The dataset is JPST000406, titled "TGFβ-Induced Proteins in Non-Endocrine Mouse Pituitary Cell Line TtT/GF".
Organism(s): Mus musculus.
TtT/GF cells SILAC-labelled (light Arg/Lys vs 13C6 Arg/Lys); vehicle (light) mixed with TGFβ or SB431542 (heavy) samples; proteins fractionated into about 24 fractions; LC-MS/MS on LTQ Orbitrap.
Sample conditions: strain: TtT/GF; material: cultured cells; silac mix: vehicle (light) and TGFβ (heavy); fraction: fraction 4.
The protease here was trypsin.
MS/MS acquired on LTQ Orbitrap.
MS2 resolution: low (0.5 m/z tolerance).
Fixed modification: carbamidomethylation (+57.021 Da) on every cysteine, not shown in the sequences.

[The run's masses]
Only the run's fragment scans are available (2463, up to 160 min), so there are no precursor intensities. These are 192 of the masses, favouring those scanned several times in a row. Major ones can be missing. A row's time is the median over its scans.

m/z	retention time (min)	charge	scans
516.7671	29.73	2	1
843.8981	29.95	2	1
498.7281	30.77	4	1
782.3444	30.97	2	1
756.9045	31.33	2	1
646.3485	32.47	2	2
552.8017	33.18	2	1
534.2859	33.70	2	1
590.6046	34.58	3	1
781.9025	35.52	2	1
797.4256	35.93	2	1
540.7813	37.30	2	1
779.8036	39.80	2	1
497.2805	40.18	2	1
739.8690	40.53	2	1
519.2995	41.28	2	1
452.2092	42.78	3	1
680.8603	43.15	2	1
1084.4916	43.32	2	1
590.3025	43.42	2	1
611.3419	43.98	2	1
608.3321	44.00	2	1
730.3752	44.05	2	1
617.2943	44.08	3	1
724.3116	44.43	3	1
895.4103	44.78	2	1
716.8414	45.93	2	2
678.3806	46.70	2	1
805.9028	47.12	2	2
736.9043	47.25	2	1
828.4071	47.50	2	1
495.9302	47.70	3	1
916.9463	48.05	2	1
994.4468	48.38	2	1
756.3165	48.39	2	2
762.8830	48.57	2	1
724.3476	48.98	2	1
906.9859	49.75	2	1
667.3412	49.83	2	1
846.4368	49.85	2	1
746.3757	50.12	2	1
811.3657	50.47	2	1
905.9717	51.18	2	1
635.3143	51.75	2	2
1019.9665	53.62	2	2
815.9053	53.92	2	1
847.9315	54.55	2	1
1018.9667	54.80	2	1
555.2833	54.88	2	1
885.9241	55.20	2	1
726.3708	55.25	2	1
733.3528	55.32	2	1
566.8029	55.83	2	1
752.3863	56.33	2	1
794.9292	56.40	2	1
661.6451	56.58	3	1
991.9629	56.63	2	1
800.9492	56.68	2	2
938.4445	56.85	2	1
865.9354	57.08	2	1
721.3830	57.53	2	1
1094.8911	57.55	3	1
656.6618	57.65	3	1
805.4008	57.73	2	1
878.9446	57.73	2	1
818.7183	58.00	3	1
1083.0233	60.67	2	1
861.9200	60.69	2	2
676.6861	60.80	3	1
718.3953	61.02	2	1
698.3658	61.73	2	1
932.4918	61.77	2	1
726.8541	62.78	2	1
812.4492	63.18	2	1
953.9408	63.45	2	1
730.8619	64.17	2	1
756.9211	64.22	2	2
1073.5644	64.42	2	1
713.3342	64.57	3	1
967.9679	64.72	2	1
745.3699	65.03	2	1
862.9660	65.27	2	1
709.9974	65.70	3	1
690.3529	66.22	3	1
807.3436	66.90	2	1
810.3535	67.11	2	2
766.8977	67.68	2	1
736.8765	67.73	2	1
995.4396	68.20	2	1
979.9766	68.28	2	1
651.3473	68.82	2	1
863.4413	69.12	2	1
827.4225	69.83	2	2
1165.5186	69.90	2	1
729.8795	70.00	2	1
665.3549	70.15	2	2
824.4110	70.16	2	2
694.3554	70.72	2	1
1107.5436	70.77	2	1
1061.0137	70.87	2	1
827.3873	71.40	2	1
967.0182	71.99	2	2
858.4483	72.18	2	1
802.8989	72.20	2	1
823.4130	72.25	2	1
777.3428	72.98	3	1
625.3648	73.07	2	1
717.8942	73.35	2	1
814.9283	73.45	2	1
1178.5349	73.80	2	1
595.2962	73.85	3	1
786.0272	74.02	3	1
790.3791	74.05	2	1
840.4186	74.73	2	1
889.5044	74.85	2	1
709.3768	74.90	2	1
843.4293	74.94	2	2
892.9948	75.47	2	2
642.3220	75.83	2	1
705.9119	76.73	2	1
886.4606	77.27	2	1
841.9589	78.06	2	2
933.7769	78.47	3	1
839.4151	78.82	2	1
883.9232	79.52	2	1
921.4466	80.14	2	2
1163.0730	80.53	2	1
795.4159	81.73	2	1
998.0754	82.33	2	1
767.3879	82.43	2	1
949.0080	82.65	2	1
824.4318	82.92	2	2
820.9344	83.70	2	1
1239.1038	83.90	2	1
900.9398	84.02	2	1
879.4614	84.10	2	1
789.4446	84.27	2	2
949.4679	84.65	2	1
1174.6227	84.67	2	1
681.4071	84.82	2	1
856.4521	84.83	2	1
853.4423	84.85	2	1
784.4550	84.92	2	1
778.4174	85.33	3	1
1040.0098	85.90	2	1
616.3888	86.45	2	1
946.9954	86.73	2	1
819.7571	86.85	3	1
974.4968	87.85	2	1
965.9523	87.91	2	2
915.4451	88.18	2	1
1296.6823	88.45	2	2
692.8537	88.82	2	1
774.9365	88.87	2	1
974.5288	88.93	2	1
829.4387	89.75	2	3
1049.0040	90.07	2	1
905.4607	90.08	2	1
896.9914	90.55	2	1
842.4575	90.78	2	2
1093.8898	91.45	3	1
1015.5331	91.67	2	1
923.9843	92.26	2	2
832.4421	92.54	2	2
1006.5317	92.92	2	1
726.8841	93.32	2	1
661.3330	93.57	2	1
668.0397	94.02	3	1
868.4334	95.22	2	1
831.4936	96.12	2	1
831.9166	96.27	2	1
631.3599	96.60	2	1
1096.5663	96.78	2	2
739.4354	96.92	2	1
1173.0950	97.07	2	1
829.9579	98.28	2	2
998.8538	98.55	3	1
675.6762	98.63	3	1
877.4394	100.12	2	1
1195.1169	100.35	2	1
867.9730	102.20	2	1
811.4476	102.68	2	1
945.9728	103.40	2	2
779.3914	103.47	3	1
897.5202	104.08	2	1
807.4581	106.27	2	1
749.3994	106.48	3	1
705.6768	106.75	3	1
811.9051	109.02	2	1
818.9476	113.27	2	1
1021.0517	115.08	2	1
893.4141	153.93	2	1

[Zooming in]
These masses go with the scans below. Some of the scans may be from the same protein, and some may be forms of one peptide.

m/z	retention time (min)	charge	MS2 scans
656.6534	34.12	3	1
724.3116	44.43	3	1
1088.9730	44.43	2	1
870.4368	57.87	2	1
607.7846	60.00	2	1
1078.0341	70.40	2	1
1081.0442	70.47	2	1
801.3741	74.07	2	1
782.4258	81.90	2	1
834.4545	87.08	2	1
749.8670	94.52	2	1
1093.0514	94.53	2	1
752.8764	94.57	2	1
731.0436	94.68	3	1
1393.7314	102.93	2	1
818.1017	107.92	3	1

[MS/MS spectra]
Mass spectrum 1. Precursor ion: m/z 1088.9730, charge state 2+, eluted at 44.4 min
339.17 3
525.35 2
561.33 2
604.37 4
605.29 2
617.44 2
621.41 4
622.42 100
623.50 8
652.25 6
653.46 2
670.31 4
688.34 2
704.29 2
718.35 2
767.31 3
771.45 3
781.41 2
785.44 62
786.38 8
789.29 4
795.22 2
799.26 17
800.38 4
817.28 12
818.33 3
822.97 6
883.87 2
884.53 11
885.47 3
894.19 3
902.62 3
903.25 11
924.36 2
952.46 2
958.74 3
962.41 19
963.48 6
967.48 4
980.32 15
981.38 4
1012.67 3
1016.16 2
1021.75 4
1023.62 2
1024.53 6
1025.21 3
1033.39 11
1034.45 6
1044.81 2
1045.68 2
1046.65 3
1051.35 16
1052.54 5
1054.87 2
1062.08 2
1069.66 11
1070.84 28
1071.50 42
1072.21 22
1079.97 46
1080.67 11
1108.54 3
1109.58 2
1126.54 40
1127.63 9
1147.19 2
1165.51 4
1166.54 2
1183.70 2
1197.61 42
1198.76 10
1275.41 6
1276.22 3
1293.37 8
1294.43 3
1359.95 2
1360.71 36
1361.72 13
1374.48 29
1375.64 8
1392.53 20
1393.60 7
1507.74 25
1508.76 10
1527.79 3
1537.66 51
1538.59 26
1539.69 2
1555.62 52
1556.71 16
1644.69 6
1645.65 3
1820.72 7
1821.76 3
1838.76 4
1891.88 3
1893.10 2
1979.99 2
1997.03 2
Peak annotations: y3 339.17; y5 525.35; y6 622.42; y7 785.44; y8 884.53; y10 1069.66; y11 1126.54; y12 1197.61; y13 1360.71; y14 1507.74; y15 1644.69; y15++ 822.97; y16++ 903.25; y17++ 967.48; y18++ 1024.53; b5 670.31; b6 817.28; b7 980.32; b8 1051.35; b10 1165.51; b11 1293.37; b12 1392.53; b13 1555.62; b16 1838.76; y6-H2O 604.37; y7-H2O 767.31; b5-H2O 652.25; b6-H2O 799.26; b7-H2O 962.41; b8-H2O 1033.39; b11-H2O 1275.41; b12-H2O 1374.48; b13-H2O 1537.66; b16-H2O 1820.72; b17-H2O 1891.88; a6 789.29; parent-H2O++ 1079.97; y6 isotope 623.50; y7 isotope 786.38; b6 isotope 818.33; y8 isotope 885.47; b7-H2O isotope 963.48; b7 isotope 981.38; y11 isotope 1127.63; b10 isotope 1166.54; y12 isotope 1198.76; b11-H2O isotope 1276.22; b11 isotope 1294.43; y13 isotope 1361.72; b12-H2O isotope 1375.64; b12 isotope 1393.60; y14 isotope 1508.76; b13 isotope 1556.71; y15 isotope 1645.65
Candidate: ENECHFYAGGQVYPGEASR(+6)
Match confidence: very high, 99%
Next best: none close
Source protein: Peroxiredoxin-4 (Prdx4, O08807)

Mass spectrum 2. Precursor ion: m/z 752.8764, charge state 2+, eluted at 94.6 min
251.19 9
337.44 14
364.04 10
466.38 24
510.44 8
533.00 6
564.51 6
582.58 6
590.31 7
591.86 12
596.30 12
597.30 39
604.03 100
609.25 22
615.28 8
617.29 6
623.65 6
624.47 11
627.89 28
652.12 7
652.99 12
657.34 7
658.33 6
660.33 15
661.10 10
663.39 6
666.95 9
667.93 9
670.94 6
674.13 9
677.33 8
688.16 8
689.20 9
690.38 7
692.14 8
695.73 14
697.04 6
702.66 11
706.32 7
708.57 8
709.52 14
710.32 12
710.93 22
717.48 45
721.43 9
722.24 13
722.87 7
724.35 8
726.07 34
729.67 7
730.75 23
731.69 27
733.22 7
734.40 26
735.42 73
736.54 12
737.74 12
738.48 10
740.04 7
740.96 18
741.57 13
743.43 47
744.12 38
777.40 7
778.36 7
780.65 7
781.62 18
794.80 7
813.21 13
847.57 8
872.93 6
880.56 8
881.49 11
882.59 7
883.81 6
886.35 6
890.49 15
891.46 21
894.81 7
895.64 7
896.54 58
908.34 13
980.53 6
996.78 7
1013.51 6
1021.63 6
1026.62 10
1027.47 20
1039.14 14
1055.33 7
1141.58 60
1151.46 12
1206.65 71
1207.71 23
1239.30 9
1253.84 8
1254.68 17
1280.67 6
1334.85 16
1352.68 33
Peak annotations: y4 466.38; y5 597.30; y7 781.62; y8 896.54; y9 1027.47; y10 1141.58; y11 1254.68; y11++ 627.89; y12++ 709.52; b2 251.19; b5 609.25; b6 724.35; b8 908.34; b12 1352.68; b6-H2O 706.32; b7-H2O 777.40; b7-NH3 778.36; b8-H2O 890.49; b8-NH3 891.46; b10-NH3 1151.46; parent-H2O++ 743.43
Candidate: SYLNMDAIMEAIK(+6)
Match confidence: very high, 99%
Next best: none close
Source protein: Propionyl-CoA carboxylase alpha chain, mitochondrial (Pcca, Q91ZA3)

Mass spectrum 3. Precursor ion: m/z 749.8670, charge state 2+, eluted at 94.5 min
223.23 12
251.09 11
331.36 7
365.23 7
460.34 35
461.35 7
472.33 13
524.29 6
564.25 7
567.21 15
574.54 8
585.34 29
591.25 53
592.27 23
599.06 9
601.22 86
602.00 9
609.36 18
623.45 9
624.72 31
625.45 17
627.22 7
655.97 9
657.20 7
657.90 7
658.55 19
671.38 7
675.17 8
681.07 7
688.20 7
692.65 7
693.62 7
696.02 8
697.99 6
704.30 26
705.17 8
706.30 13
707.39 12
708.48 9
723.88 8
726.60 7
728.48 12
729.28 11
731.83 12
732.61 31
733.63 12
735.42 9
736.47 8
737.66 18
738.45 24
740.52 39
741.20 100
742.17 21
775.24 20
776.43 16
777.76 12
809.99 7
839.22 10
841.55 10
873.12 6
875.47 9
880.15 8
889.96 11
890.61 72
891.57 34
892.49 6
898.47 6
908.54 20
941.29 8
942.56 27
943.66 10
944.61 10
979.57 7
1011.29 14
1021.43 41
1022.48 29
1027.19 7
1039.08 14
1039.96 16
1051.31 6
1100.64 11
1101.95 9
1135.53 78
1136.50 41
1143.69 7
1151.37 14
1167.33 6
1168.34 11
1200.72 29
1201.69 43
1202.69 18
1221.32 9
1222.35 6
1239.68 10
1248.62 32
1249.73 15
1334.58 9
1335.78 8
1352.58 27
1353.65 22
Relative to scan 2, this peptide measures about 6.02 Da lighter. The peaks in common include that scan's b2, b5 and b12. Moved by the same mass: that scan's y4 to 460.34, y5 to 591.25, y8 to 890.61, y9 to 1021.43, y10 to 1135.53.
Peak annotations: y3 331.36; y4 460.34; y5 591.25; y6 704.30; y8 890.61; y9 1021.43; y10 1135.53; y11 1248.62; y11++ 624.72; b2 251.09; b5 609.36; b10 1168.34; b12 1352.58; b10-NH3 1151.37; b12-H2O 1334.58; y12++ or b6-H2O 706.30; parent-H2O++ 741.20; y4 isotope 461.35; y6 isotope 705.17; y8 isotope 891.57; y9 isotope 1022.48; y10 isotope 1136.50; y11 isotope 1249.73; b12 isotope 1353.65
Candidate: SYLNMDAIMEAIK
Match confidence: very high, 99%
Next best: none close
Source protein: Propionyl-CoA carboxylase alpha chain, mitochondrial (Pcca, Q91ZA3)

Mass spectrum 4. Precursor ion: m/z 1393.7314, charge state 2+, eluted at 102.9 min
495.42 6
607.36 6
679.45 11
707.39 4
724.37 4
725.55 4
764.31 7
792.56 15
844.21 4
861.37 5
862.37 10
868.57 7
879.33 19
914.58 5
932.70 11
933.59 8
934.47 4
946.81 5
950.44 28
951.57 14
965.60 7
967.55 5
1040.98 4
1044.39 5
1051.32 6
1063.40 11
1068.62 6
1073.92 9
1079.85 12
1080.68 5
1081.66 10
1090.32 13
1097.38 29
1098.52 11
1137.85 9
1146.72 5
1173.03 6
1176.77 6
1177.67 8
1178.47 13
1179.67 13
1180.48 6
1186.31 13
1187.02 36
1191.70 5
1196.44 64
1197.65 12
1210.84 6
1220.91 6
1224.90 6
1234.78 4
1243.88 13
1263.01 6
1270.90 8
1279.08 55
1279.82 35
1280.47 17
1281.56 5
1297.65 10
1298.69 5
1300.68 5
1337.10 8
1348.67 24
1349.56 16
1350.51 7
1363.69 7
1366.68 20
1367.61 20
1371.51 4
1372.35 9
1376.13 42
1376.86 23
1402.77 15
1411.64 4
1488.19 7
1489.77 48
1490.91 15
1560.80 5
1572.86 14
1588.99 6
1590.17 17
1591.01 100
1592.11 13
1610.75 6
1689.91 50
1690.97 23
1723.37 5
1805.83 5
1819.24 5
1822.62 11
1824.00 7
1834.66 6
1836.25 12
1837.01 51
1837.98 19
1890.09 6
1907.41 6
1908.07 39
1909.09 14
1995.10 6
Peak annotations: y7 679.45; y8 792.56; y12 1176.77; y14 1402.77; y15 1489.77; y16 1591.01; y17 1689.91; y18 1837.01; y19 1908.07; y23++ 1187.02; y24++ 1243.88; y25++ 1279.08; b8 879.33; b9 950.44; b10 1097.38; b11 1196.44; b12 1297.65; b15 1610.75; y16-H2O 1572.86; y19-H2O 1890.09; y23-H2O++ 1177.67; b7-H2O 724.37; b8-H2O 861.37; b11-H2O 1178.47; b12-NH3 1280.47; b13-NH3 1367.61; b17-NH3 1805.83; b16++ or b8-NH3 862.37; b9 isotope 951.57; b10 isotope 1098.52; b12-NH3 isotope 1281.56; b12 isotope 1298.69; y15 isotope 1490.91; y16 isotope 1592.11; y17 isotope 1690.97; y18 isotope 1837.98; y19 isotope 1909.09
Candidate: NDANPETHAFVTSPEIVTALAIAGTLK(+6)
Match confidence: very high, 99%
Next best: none close
Source protein: Aconitate hydratase, mitochondrial (Aco2, Q99KI0)

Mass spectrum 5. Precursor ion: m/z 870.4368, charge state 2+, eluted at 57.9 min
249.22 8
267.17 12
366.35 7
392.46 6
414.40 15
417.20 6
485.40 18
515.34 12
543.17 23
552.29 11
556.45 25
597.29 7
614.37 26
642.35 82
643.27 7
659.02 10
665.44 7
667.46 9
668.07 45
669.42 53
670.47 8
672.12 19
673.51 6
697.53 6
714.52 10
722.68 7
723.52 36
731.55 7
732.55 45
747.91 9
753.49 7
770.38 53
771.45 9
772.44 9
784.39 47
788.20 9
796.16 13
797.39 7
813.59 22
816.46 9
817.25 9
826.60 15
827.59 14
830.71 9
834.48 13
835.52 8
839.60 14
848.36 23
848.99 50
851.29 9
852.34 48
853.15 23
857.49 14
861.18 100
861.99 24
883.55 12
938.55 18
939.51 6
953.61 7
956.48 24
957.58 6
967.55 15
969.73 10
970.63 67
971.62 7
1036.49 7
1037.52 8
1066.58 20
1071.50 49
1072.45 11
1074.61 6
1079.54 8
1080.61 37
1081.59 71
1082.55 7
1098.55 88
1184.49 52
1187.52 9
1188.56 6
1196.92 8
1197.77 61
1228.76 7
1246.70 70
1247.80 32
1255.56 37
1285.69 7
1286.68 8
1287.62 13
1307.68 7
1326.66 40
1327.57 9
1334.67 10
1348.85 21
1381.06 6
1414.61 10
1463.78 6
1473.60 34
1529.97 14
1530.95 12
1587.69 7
Peak annotations: y2 267.17; y3 414.40; y4 485.40; y5 556.45; y6 669.42; y7 784.39; y8 883.55; y9 970.63; y10 1098.55; y11 1197.77; y12 1334.67; y12++ 668.07; y13 1463.78; y13++ 732.55; b4 543.17; b5 642.35; b6 770.38; b7 857.49; b8 956.48; b9 1071.50; b10 1184.49; b11 1255.56; b12 1326.66; b13 1473.60; b14 1587.69; y9-NH3 953.61; b6-NH3 753.49; b8-H2O 938.55; a4 515.34; a5 614.37; a2 or y2-H2O 249.22; parent-H2O++ 861.18; b5 isotope 643.27; y6 isotope 670.47; b6 isotope 771.45; b8 isotope 957.58; y9 isotope 971.62; b9 isotope 1072.45; b12 isotope 1327.57
Candidate: FEEHVQSVDIAAFNK(+6)
Match confidence: very high, 99%
Next best: none close
Source protein: a variant or close relative of Elongation factor 1-delta (Eef1d, P57776)

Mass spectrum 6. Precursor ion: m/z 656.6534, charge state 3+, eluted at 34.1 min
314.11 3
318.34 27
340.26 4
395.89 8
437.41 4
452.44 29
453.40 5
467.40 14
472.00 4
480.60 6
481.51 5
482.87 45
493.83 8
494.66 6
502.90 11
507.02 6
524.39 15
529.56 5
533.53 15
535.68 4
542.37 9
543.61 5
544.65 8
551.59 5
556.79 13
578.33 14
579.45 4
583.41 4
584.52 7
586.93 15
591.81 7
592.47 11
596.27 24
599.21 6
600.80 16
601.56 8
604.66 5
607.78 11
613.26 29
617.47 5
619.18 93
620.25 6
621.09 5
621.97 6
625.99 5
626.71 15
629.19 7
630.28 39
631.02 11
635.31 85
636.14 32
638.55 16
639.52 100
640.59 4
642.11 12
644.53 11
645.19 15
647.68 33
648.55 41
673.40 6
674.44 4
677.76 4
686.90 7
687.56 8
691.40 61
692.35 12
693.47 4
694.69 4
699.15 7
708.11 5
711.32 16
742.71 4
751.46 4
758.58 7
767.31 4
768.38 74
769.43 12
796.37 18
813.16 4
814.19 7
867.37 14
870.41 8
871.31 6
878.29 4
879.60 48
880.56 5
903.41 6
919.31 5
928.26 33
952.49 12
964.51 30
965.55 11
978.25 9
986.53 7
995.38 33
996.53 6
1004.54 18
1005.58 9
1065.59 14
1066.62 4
Peak annotations: y4 467.40; y5 596.27; y6 711.32; y7 768.38; y8 867.37; y9 964.51; y9++ 482.87; y10 1065.59; y10++ 533.53; y12++ 639.52; y14++ 758.58; y16++ 879.60; y16+++ 586.93; y17++ 928.26; y17+++ 619.18; b6 691.40; b8 903.41; b8++ 452.44; b9 1004.54; b9++ 502.90; b11++ 600.80; b13++ 686.90; y5-H2O 578.33; y10-H2O++ 524.39; b6-H2O 673.40; b9-H2O 986.53; b10-H2O++ 542.37; y5-H2O isotope 579.45; b6 isotope 692.35; y7 isotope 769.43; y9 isotope 965.55; b9 isotope 1005.58; y10 isotope 1066.62
Candidate: LPNQTHPDTPVGDESQAR(+6)
Match confidence: very high, 99%
Next best: none close
Source protein: Serine--tRNA ligase, mitochondrial (Sars2, Q9JJL8)

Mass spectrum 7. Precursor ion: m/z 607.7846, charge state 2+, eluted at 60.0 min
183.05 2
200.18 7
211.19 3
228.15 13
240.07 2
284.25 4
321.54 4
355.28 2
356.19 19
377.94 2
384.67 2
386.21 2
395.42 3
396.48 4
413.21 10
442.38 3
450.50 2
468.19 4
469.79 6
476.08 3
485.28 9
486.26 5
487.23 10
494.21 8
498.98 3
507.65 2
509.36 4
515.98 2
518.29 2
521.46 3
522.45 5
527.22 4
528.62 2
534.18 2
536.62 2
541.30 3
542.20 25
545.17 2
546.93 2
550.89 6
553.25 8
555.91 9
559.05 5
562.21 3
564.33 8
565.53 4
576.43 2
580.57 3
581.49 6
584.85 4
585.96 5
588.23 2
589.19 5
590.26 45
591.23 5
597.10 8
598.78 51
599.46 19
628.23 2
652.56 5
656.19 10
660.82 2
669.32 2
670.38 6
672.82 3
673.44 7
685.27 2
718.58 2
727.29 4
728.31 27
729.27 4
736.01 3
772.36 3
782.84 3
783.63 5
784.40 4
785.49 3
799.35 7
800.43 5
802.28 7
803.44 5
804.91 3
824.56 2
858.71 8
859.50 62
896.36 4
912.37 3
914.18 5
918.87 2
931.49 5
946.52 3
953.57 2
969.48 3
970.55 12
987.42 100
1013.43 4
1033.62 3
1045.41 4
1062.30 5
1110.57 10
Peak annotations: y2 284.25; y3 413.21; y4 542.20; y5 728.31; y6 859.50; y7 987.42; y7++ 494.21; b2 228.15; b3 356.19; b4 487.23; b6 802.28; y7-H2O 969.48; y7-H2O++ 485.28; b2-NH3 211.19; b5-NH3 656.19; b8-NH3 1045.41; a2 200.18; parent-H2O++ 598.78; y5 isotope 729.27
Candidate: NLQMWEEMK(+6)
Match confidence: very high, 99%
Next best: none close
Source protein: Bifunctional glutamate/proline--tRNA ligase (Eprs1, Q8CGC7)

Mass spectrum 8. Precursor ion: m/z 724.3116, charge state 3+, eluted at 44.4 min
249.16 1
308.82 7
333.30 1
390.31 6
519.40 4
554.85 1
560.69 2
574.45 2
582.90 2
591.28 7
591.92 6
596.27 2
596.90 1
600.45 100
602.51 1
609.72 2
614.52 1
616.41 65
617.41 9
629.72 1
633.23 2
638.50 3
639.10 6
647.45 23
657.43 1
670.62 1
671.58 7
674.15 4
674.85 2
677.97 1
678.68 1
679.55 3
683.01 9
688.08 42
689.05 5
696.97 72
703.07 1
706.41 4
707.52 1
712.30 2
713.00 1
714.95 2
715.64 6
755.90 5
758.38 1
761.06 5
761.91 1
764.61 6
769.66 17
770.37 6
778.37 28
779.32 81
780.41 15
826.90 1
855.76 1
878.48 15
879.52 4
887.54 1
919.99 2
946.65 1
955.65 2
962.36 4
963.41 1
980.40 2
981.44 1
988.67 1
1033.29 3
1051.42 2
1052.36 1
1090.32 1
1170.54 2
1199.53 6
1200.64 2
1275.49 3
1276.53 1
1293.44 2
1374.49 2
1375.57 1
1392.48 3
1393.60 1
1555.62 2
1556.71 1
Against scan 1, the neutral mass is about 6.02 Da lighter. Shared peaks include that scan's b7, b12 and b13. Shifted by that mass: scan 1's y5 to 519.40, y6 to 616.41, y7 to 779.32, y8 to 878.48.
Peak annotations: y5 519.40; y6 616.41; y6++ 308.82; y7 779.32; y7++ 390.31; y8 878.48; y16+++ 600.45; b7 980.40; b11++ 647.45; b12 1392.48; b12++ 696.97; b13 1555.62; b13++ 778.37; b7-H2O 962.36; b8-H2O 1033.29; b10-H2O++ 574.45; b11-H2O 1275.49; b11-H2O++ 638.50; b12-H2O++ 688.08; b13-H2O++ 769.66; y6 isotope 617.41; y7 isotope 780.41; y8 isotope 879.52; b7-H2O isotope 963.41; b7 isotope 981.44; b11-H2O isotope 1276.53; b12 isotope 1393.60; b13 isotope 1556.71
Candidate: ENECHFYAGGQVYPGEASR
Match confidence: very high, 99%
Next best: none close
Source protein: Peroxiredoxin-4 (Prdx4, O08807)

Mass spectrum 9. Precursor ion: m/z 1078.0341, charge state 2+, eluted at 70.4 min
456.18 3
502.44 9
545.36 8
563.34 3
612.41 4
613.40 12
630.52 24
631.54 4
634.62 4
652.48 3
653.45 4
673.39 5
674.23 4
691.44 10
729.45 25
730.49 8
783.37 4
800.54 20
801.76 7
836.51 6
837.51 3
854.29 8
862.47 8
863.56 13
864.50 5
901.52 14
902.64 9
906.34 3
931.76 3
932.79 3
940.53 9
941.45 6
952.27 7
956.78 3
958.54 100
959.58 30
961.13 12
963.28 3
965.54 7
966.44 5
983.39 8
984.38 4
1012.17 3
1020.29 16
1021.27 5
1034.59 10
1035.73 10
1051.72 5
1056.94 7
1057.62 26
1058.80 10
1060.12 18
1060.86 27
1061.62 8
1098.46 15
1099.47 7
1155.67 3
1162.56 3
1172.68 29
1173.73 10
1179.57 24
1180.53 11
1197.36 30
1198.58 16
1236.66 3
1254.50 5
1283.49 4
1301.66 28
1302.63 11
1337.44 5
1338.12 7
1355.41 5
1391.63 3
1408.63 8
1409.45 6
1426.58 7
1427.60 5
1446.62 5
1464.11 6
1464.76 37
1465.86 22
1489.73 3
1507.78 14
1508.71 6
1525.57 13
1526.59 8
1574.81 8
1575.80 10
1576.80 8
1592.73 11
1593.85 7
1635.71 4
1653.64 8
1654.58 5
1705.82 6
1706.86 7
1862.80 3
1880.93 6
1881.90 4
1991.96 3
Peak annotations: y4 502.44; y5 630.52; y6 729.45; y7 800.54; y8 901.52; y9 958.54; y10 1057.62; y11 1172.68; y12 1301.66; y13 1464.76; y14 1592.73; y15 1705.82; y18++ 961.13; b6 563.34; b7 691.44; b8 854.29; b9 983.39; b10 1098.46; b12 1254.50; b14 1426.58; b16 1653.64; b18 1880.93; y5-H2O 612.41; y5-NH3 613.40; y7-NH3 783.37; y9-H2O 940.53; y11-NH3 1155.67; y14-H2O 1574.81; y14-NH3 1575.80; b6-H2O 545.36; b7-H2O 673.39; b8-H2O 836.51; b9-H2O 965.54; b11-H2O 1179.57; b12-H2O 1236.66; b14-H2O 1408.63; b15-H2O 1507.78; b16-H2O 1635.71; y5 isotope 631.54; y6 isotope 730.49; y8 isotope 902.64; y9 isotope 959.58; b9 isotope 984.38; y10 isotope 1058.80; b10 isotope 1099.47; y11 isotope 1173.73; y12 isotope 1302.63; b14-H2O isotope 1409.45; b14 isotope 1427.60; y13 isotope 1465.86; y14-NH3 isotope 1576.80; y14 isotope 1593.85; b16 isotope 1654.58; y15 isotope 1706.86; b18 isotope 1881.90
Candidate: YAGSALQYEDVGTAVQNLQK
Match confidence: very high, 99%
Next best: none close
Source protein: Vacuolar protein sorting-associated protein VTA1 homolog (Vta1, Q9CR26)

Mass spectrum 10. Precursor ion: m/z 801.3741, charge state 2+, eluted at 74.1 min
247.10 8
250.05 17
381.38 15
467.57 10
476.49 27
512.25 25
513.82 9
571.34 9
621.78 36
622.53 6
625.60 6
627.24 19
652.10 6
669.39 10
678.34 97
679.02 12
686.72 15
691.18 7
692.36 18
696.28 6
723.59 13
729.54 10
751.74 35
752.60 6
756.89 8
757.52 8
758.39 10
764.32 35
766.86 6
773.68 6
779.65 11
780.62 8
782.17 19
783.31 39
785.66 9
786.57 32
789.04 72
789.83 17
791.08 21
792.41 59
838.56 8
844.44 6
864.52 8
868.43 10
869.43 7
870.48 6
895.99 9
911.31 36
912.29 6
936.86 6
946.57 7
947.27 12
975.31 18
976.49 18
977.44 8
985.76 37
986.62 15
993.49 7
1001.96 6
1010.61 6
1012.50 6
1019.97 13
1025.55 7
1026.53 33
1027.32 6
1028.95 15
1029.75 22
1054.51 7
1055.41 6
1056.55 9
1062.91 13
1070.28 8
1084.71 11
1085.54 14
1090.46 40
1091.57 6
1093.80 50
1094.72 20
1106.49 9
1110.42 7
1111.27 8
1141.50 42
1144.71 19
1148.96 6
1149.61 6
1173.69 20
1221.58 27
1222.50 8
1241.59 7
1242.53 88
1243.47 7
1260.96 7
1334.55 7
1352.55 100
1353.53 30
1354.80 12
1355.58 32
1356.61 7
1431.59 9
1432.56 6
Peak annotations: y2 250.05; y4 512.25; y5 627.24; y6 764.32; y7 911.31; y8 1026.53; y8++ 513.82; y9 1141.50; y9++ 571.34; y10 1242.53; y10++ 621.78; y11 1355.58; y11++ 678.34; y12++ 751.74; b2 247.10; b6 691.18; b8 975.31; b9 1090.46; b10 1221.58; b11 1352.55; y11-H2O++ 669.39; b11-H2O 1334.55; b12-H2O 1431.59; parent-H2O++ 792.41; y7 isotope 912.29; b9 isotope 1091.57; b10 isotope 1222.50; y10 isotope 1243.47; b11 isotope 1353.53; y11 isotope 1356.61; b12-H2O isotope 1432.56
Candidate: VFITDDFHDMMPK(+6)
Match confidence: very high, 99%
Next best: none close
Source protein: Endoplasmin (Hsp90b1, P08113)

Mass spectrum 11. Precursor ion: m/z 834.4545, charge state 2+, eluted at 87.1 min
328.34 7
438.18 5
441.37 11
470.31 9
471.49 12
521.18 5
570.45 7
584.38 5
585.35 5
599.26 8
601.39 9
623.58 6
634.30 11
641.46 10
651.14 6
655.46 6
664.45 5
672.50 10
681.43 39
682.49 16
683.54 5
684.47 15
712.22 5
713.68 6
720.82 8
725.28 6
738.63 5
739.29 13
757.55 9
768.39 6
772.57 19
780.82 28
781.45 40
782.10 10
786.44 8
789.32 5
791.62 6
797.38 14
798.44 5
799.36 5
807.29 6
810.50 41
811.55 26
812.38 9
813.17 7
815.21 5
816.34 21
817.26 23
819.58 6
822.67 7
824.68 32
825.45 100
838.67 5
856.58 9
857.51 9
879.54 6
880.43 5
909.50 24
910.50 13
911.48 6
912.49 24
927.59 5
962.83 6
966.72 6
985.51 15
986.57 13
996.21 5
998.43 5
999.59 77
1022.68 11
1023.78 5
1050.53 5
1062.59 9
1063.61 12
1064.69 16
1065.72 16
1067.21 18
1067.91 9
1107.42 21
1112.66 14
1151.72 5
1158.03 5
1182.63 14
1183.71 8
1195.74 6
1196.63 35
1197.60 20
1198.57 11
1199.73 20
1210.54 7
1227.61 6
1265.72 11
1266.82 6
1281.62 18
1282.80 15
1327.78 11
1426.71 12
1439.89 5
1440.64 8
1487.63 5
Peak annotations: y2 328.34; y3 441.37; y4 570.45; y5 684.47; y6 797.38; y7 912.49; y8 999.59; y9 1112.66; y10 1199.73; y11 1327.78; y11++ 664.45; y12 1426.71; b11 1227.61; y10-NH3 1182.63; b9-H2O 966.72; b11-NH3 1210.54; a6 641.46; parent-H2O++ 825.45; y6 isotope 798.44; y10-NH3 isotope 1183.71
Candidate: QIVQSISDLNEIFR(+6)
Match confidence: very high, 99%
Next best: none close
Source protein: Syntaxin-16 (Stx16, Q8BVI5)

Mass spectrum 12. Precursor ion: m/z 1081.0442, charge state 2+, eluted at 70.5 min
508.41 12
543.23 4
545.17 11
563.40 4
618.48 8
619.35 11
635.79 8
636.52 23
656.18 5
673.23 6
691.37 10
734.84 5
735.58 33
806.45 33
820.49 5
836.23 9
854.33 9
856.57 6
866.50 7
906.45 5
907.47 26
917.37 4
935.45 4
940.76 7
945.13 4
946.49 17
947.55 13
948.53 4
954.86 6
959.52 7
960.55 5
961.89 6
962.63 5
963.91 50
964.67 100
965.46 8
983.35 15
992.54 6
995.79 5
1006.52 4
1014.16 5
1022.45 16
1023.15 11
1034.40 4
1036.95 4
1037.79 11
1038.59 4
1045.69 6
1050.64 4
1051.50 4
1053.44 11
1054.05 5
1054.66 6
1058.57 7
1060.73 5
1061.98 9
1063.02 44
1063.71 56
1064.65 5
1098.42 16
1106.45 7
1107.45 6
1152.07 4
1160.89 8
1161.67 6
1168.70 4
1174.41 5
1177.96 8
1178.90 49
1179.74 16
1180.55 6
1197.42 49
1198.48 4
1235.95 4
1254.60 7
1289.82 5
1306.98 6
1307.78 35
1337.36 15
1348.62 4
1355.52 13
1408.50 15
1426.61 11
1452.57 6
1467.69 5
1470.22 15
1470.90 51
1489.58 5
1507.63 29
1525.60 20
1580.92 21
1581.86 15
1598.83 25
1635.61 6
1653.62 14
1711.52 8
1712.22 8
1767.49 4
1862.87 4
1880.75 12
Relative to scan 9, the neutral mass is about 6.02 Da heavier. Recurring here: that scan's b7, b8, b9, b10, b12, b14, b16 and b18. Moved by the same mass: scan 9's y4 to 508.41, y5 to 636.52, y6 to 735.58, y7 to 806.45, y8 to 907.47.
Peak annotations: y4 508.41; y5 636.52; y6 735.58; y7 806.45; y8 907.47; y9 964.67; y10 1063.71; y11 1178.90; y12 1307.78; y13 1470.90; y14 1598.83; y15++ 856.57; y18++ 963.91; b6 563.40; b7 691.37; b8 854.33; b9 983.35; b10 1098.42; b11 1197.42; b12 1254.60; b13 1355.52; b14 1426.61; b15 1525.60; b16 1653.62; b18 1880.75; y5-H2O 618.48; y5-NH3 619.35; y9-H2O 946.49; y10-H2O 1045.69; y12-H2O 1289.82; y14-H2O 1580.92; b6-H2O 545.17; b15-H2O 1507.63; b18-H2O 1862.87; y9-H2O isotope 947.55; y10 isotope 1064.65; y11 isotope 1179.74; b11 isotope 1198.48; y14-H2O isotope 1581.86
Candidate: YAGSALQYEDVGTAVQNLQK(+6)
Match confidence: very high, 99%
Next best: none close
Source protein: Vacuolar protein sorting-associated protein VTA1 homolog (Vta1, Q9CR26)

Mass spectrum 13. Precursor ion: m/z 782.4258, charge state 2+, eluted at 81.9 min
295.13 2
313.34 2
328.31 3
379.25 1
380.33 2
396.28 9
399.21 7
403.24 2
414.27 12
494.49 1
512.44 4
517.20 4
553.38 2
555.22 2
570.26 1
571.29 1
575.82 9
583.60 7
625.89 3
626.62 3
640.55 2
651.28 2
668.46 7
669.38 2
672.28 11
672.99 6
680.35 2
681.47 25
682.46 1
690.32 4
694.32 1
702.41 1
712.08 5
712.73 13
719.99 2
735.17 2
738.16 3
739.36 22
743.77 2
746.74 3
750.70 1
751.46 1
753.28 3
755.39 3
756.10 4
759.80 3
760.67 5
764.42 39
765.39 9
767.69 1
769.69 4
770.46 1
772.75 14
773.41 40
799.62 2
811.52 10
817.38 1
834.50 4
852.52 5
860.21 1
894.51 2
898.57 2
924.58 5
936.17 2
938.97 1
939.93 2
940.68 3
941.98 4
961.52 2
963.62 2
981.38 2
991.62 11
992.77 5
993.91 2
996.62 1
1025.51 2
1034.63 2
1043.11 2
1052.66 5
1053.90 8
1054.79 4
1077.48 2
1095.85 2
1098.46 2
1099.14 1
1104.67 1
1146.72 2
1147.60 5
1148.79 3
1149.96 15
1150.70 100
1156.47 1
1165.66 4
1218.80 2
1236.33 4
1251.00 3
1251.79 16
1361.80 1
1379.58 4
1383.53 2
Peak annotations: y2 328.31; y3 399.21; y4 512.44; y5 583.60; y6 712.73; y7 811.52; y8 924.58; y9 1053.90; y10 1150.70; y10++ 575.82; y11 1251.79; y11++ 626.62; y13++ 739.36; b4 414.27; b7 753.28; b8 852.52; b9 981.38; b10 1052.66; b11 1165.66; y12-H2O++ 681.47; b3-H2O 295.13; b4-H2O 396.28; b8-H2O 834.50; b10-H2O 1034.63; b11-H2O 1147.60; parent-H2O++ 773.41; y9 isotope 1054.79; b11-H2O isotope 1148.79
Candidate: SPQTPELVEALAFR(+6)
Match confidence: very high, 99%
Next best: none close
Source protein: Constitutive coactivator of PPAR-gamma-like protein 1 (FAM120A, Q6A0A9)

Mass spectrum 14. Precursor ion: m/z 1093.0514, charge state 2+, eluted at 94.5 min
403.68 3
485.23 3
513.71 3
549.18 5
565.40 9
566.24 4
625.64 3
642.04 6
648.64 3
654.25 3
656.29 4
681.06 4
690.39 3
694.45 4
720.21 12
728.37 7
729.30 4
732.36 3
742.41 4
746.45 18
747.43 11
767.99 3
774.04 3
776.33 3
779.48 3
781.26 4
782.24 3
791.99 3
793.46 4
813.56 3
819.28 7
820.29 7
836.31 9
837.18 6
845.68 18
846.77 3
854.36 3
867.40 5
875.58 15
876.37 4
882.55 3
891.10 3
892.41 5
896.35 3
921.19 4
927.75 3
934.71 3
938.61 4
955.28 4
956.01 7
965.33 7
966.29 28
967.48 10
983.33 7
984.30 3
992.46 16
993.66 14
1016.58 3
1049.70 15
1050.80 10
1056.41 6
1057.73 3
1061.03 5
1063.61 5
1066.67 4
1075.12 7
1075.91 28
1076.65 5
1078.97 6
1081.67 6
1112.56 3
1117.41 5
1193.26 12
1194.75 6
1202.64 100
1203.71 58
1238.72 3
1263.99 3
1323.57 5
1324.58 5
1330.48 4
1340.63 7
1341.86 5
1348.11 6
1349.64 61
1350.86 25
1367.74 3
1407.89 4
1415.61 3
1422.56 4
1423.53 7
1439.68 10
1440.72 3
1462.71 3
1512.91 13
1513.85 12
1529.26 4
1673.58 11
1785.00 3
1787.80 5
Peak annotations: y7 746.45; y8 845.68; y9 992.46; y11 1202.64; y12 1349.64; y13 1512.91; b7 836.31; b8 983.33; b10 1193.26; b11 1340.63; b12 1439.68; y7-H2O 728.37; b6-NH3 656.29; b7-NH3 819.28; b8-H2O 965.33; b8-NH3 966.29; b11-NH3 1323.57; b12-NH3 1422.56; a5 485.23; y7 isotope 747.43; b7 isotope 837.18; y8 isotope 846.77; b8-NH3 isotope 967.48; b8 isotope 984.30; y11 isotope 1203.71; b11-NH3 isotope 1324.58; b12 isotope 1440.72; y13 isotope 1513.85
Candidate: LGVENCYFPIFVSQAALEK
Match confidence: high, 90%
Next best: none close
Source protein: Bifunctional glutamate/proline--tRNA ligase (Eprs1, Q8CGC7)

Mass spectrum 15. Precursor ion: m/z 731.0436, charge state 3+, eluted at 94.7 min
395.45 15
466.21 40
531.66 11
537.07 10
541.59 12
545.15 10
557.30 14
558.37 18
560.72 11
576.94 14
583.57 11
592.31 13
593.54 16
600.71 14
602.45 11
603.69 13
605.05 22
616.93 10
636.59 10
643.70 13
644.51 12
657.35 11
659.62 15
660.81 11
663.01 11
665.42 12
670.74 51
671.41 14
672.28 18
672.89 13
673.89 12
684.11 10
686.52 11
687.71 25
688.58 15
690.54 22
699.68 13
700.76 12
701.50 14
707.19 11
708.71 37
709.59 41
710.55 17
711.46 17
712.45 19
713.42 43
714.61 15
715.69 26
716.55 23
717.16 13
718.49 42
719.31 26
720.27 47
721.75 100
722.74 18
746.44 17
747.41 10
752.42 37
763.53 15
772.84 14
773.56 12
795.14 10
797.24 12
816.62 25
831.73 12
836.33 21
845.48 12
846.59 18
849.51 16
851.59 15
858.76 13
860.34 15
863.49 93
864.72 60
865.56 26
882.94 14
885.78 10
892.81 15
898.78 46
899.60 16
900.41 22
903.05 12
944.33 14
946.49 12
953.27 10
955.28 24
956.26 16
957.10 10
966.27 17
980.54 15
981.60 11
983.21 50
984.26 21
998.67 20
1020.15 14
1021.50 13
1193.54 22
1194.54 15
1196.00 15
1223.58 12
Relative to scan 14, this peptide measures about 6.02 Da heavier. Recurring here: scan 14's b7 and b10. Moved by the same mass: scan 14's y7 to 752.42.
Peak annotations: y4 466.21; y6 665.42; y7 752.42; y11++ 605.05; b7 836.33; b10 1193.54; b11++ 670.74; b12++ 720.27; b15++ 863.49; b16++ 898.78; b18++ 1020.15; b10 isotope 1194.54
Candidate: LGVENCYFPIFVSQAALEK(+6)
Match confidence: high, 90%
Next best: none close
Source protein: Bifunctional glutamate/proline--tRNA ligase (Eprs1, Q8CGC7)

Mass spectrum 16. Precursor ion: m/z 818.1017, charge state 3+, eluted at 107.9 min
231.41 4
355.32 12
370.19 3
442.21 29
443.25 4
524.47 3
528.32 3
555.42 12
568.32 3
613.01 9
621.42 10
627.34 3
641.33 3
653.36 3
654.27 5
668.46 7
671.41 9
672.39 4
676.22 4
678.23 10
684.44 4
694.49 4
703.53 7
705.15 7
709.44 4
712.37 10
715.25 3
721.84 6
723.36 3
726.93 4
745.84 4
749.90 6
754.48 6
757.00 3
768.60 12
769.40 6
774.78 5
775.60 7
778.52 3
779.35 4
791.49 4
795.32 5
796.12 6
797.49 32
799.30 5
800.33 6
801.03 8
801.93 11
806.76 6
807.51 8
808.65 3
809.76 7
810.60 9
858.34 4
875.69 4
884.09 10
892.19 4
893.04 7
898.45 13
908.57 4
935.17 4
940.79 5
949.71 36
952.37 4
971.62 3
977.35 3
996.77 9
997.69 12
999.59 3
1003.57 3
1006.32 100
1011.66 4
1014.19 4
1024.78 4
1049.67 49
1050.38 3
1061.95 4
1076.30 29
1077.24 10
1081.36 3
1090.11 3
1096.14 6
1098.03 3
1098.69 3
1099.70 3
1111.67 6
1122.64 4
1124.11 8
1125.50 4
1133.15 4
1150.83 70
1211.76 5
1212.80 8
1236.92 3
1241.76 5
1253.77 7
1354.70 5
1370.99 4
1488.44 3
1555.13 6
Peak annotations: y4 442.21; y5 555.42; y6 668.46; y7 797.49; y9 1011.66; y10 1098.69; y11 1211.76; b7 671.41; b8 768.60; b13 1241.76; b13++ 621.42; b14 1354.70; b14++ 678.23; b18++ 893.04; b19++ 949.71; b20++ 1006.32; b23++ 1150.83; b7-H2O 653.36; b10-H2O 908.57; b15-H2O++ 712.37; b18-H2O++ 884.09; b22-H2O++ 1076.30; y3 or b4 355.32; y8 or a10 898.45; y20++ or b21++ 1049.67; y4 isotope 443.25; b7 isotope 672.39
Candidate: LGPSQSTPTGESVISITELISAMK(+6)
Match confidence: high, 90%
Next best: none close
Source protein: Mitochondrial proton/calcium exchanger protein (Letm1, Q9Z2I0)

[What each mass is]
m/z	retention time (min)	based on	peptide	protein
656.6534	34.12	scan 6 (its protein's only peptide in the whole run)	LPNQTHPDTPVGDESQAR(+6)	Sars2 (rests on one peptide)
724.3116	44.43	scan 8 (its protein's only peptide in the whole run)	ENECHFYAGGQVYPGEASR	Prdx4 (rests on one peptide)
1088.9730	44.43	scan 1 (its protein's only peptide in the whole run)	ENECHFYAGGQVYPGEASR(+6)	Prdx4 (rests on one peptide)
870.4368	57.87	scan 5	FEEHVQSVDIAAFNK(+6)	a variant or close relative of Eef1d
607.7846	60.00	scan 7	NLQMWEEMK(+6)	Eprs1
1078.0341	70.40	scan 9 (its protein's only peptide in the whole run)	YAGSALQYEDVGTAVQNLQK	Vta1 (rests on one peptide)
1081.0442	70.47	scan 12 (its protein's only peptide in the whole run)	YAGSALQYEDVGTAVQNLQK(+6)	Vta1 (rests on one peptide)
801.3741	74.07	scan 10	VFITDDFHDMMPK(+6)	Hsp90b1
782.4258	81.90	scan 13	SPQTPELVEALAFR(+6)	FAM120A
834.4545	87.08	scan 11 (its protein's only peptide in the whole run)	QIVQSISDLNEIFR(+6)	Stx16 (rests on one peptide)
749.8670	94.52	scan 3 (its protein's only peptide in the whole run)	SYLNMDAIMEAIK	Pcca (rests on one peptide)
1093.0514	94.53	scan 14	LGVENCYFPIFVSQAALEK	Eprs1
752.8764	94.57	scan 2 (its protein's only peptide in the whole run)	SYLNMDAIMEAIK(+6)	Pcca (rests on one peptide)
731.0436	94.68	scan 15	LGVENCYFPIFVSQAALEK(+6)	Eprs1
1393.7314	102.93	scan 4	NDANPETHAFVTSPEIVTALAIAGTLK(+6)	Aco2
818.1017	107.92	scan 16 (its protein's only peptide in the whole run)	LGPSQSTPTGESVISITELISAMK(+6)	Letm1 (rests on one peptide)

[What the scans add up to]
- Scans 7, 14 and 15: 2 peptides of Bifunctional glutamate/proline--tRNA ligase (Eprs1, Q8CGC7). These scans cover residues 319-327 and 1071-1089 of its 1512 residues.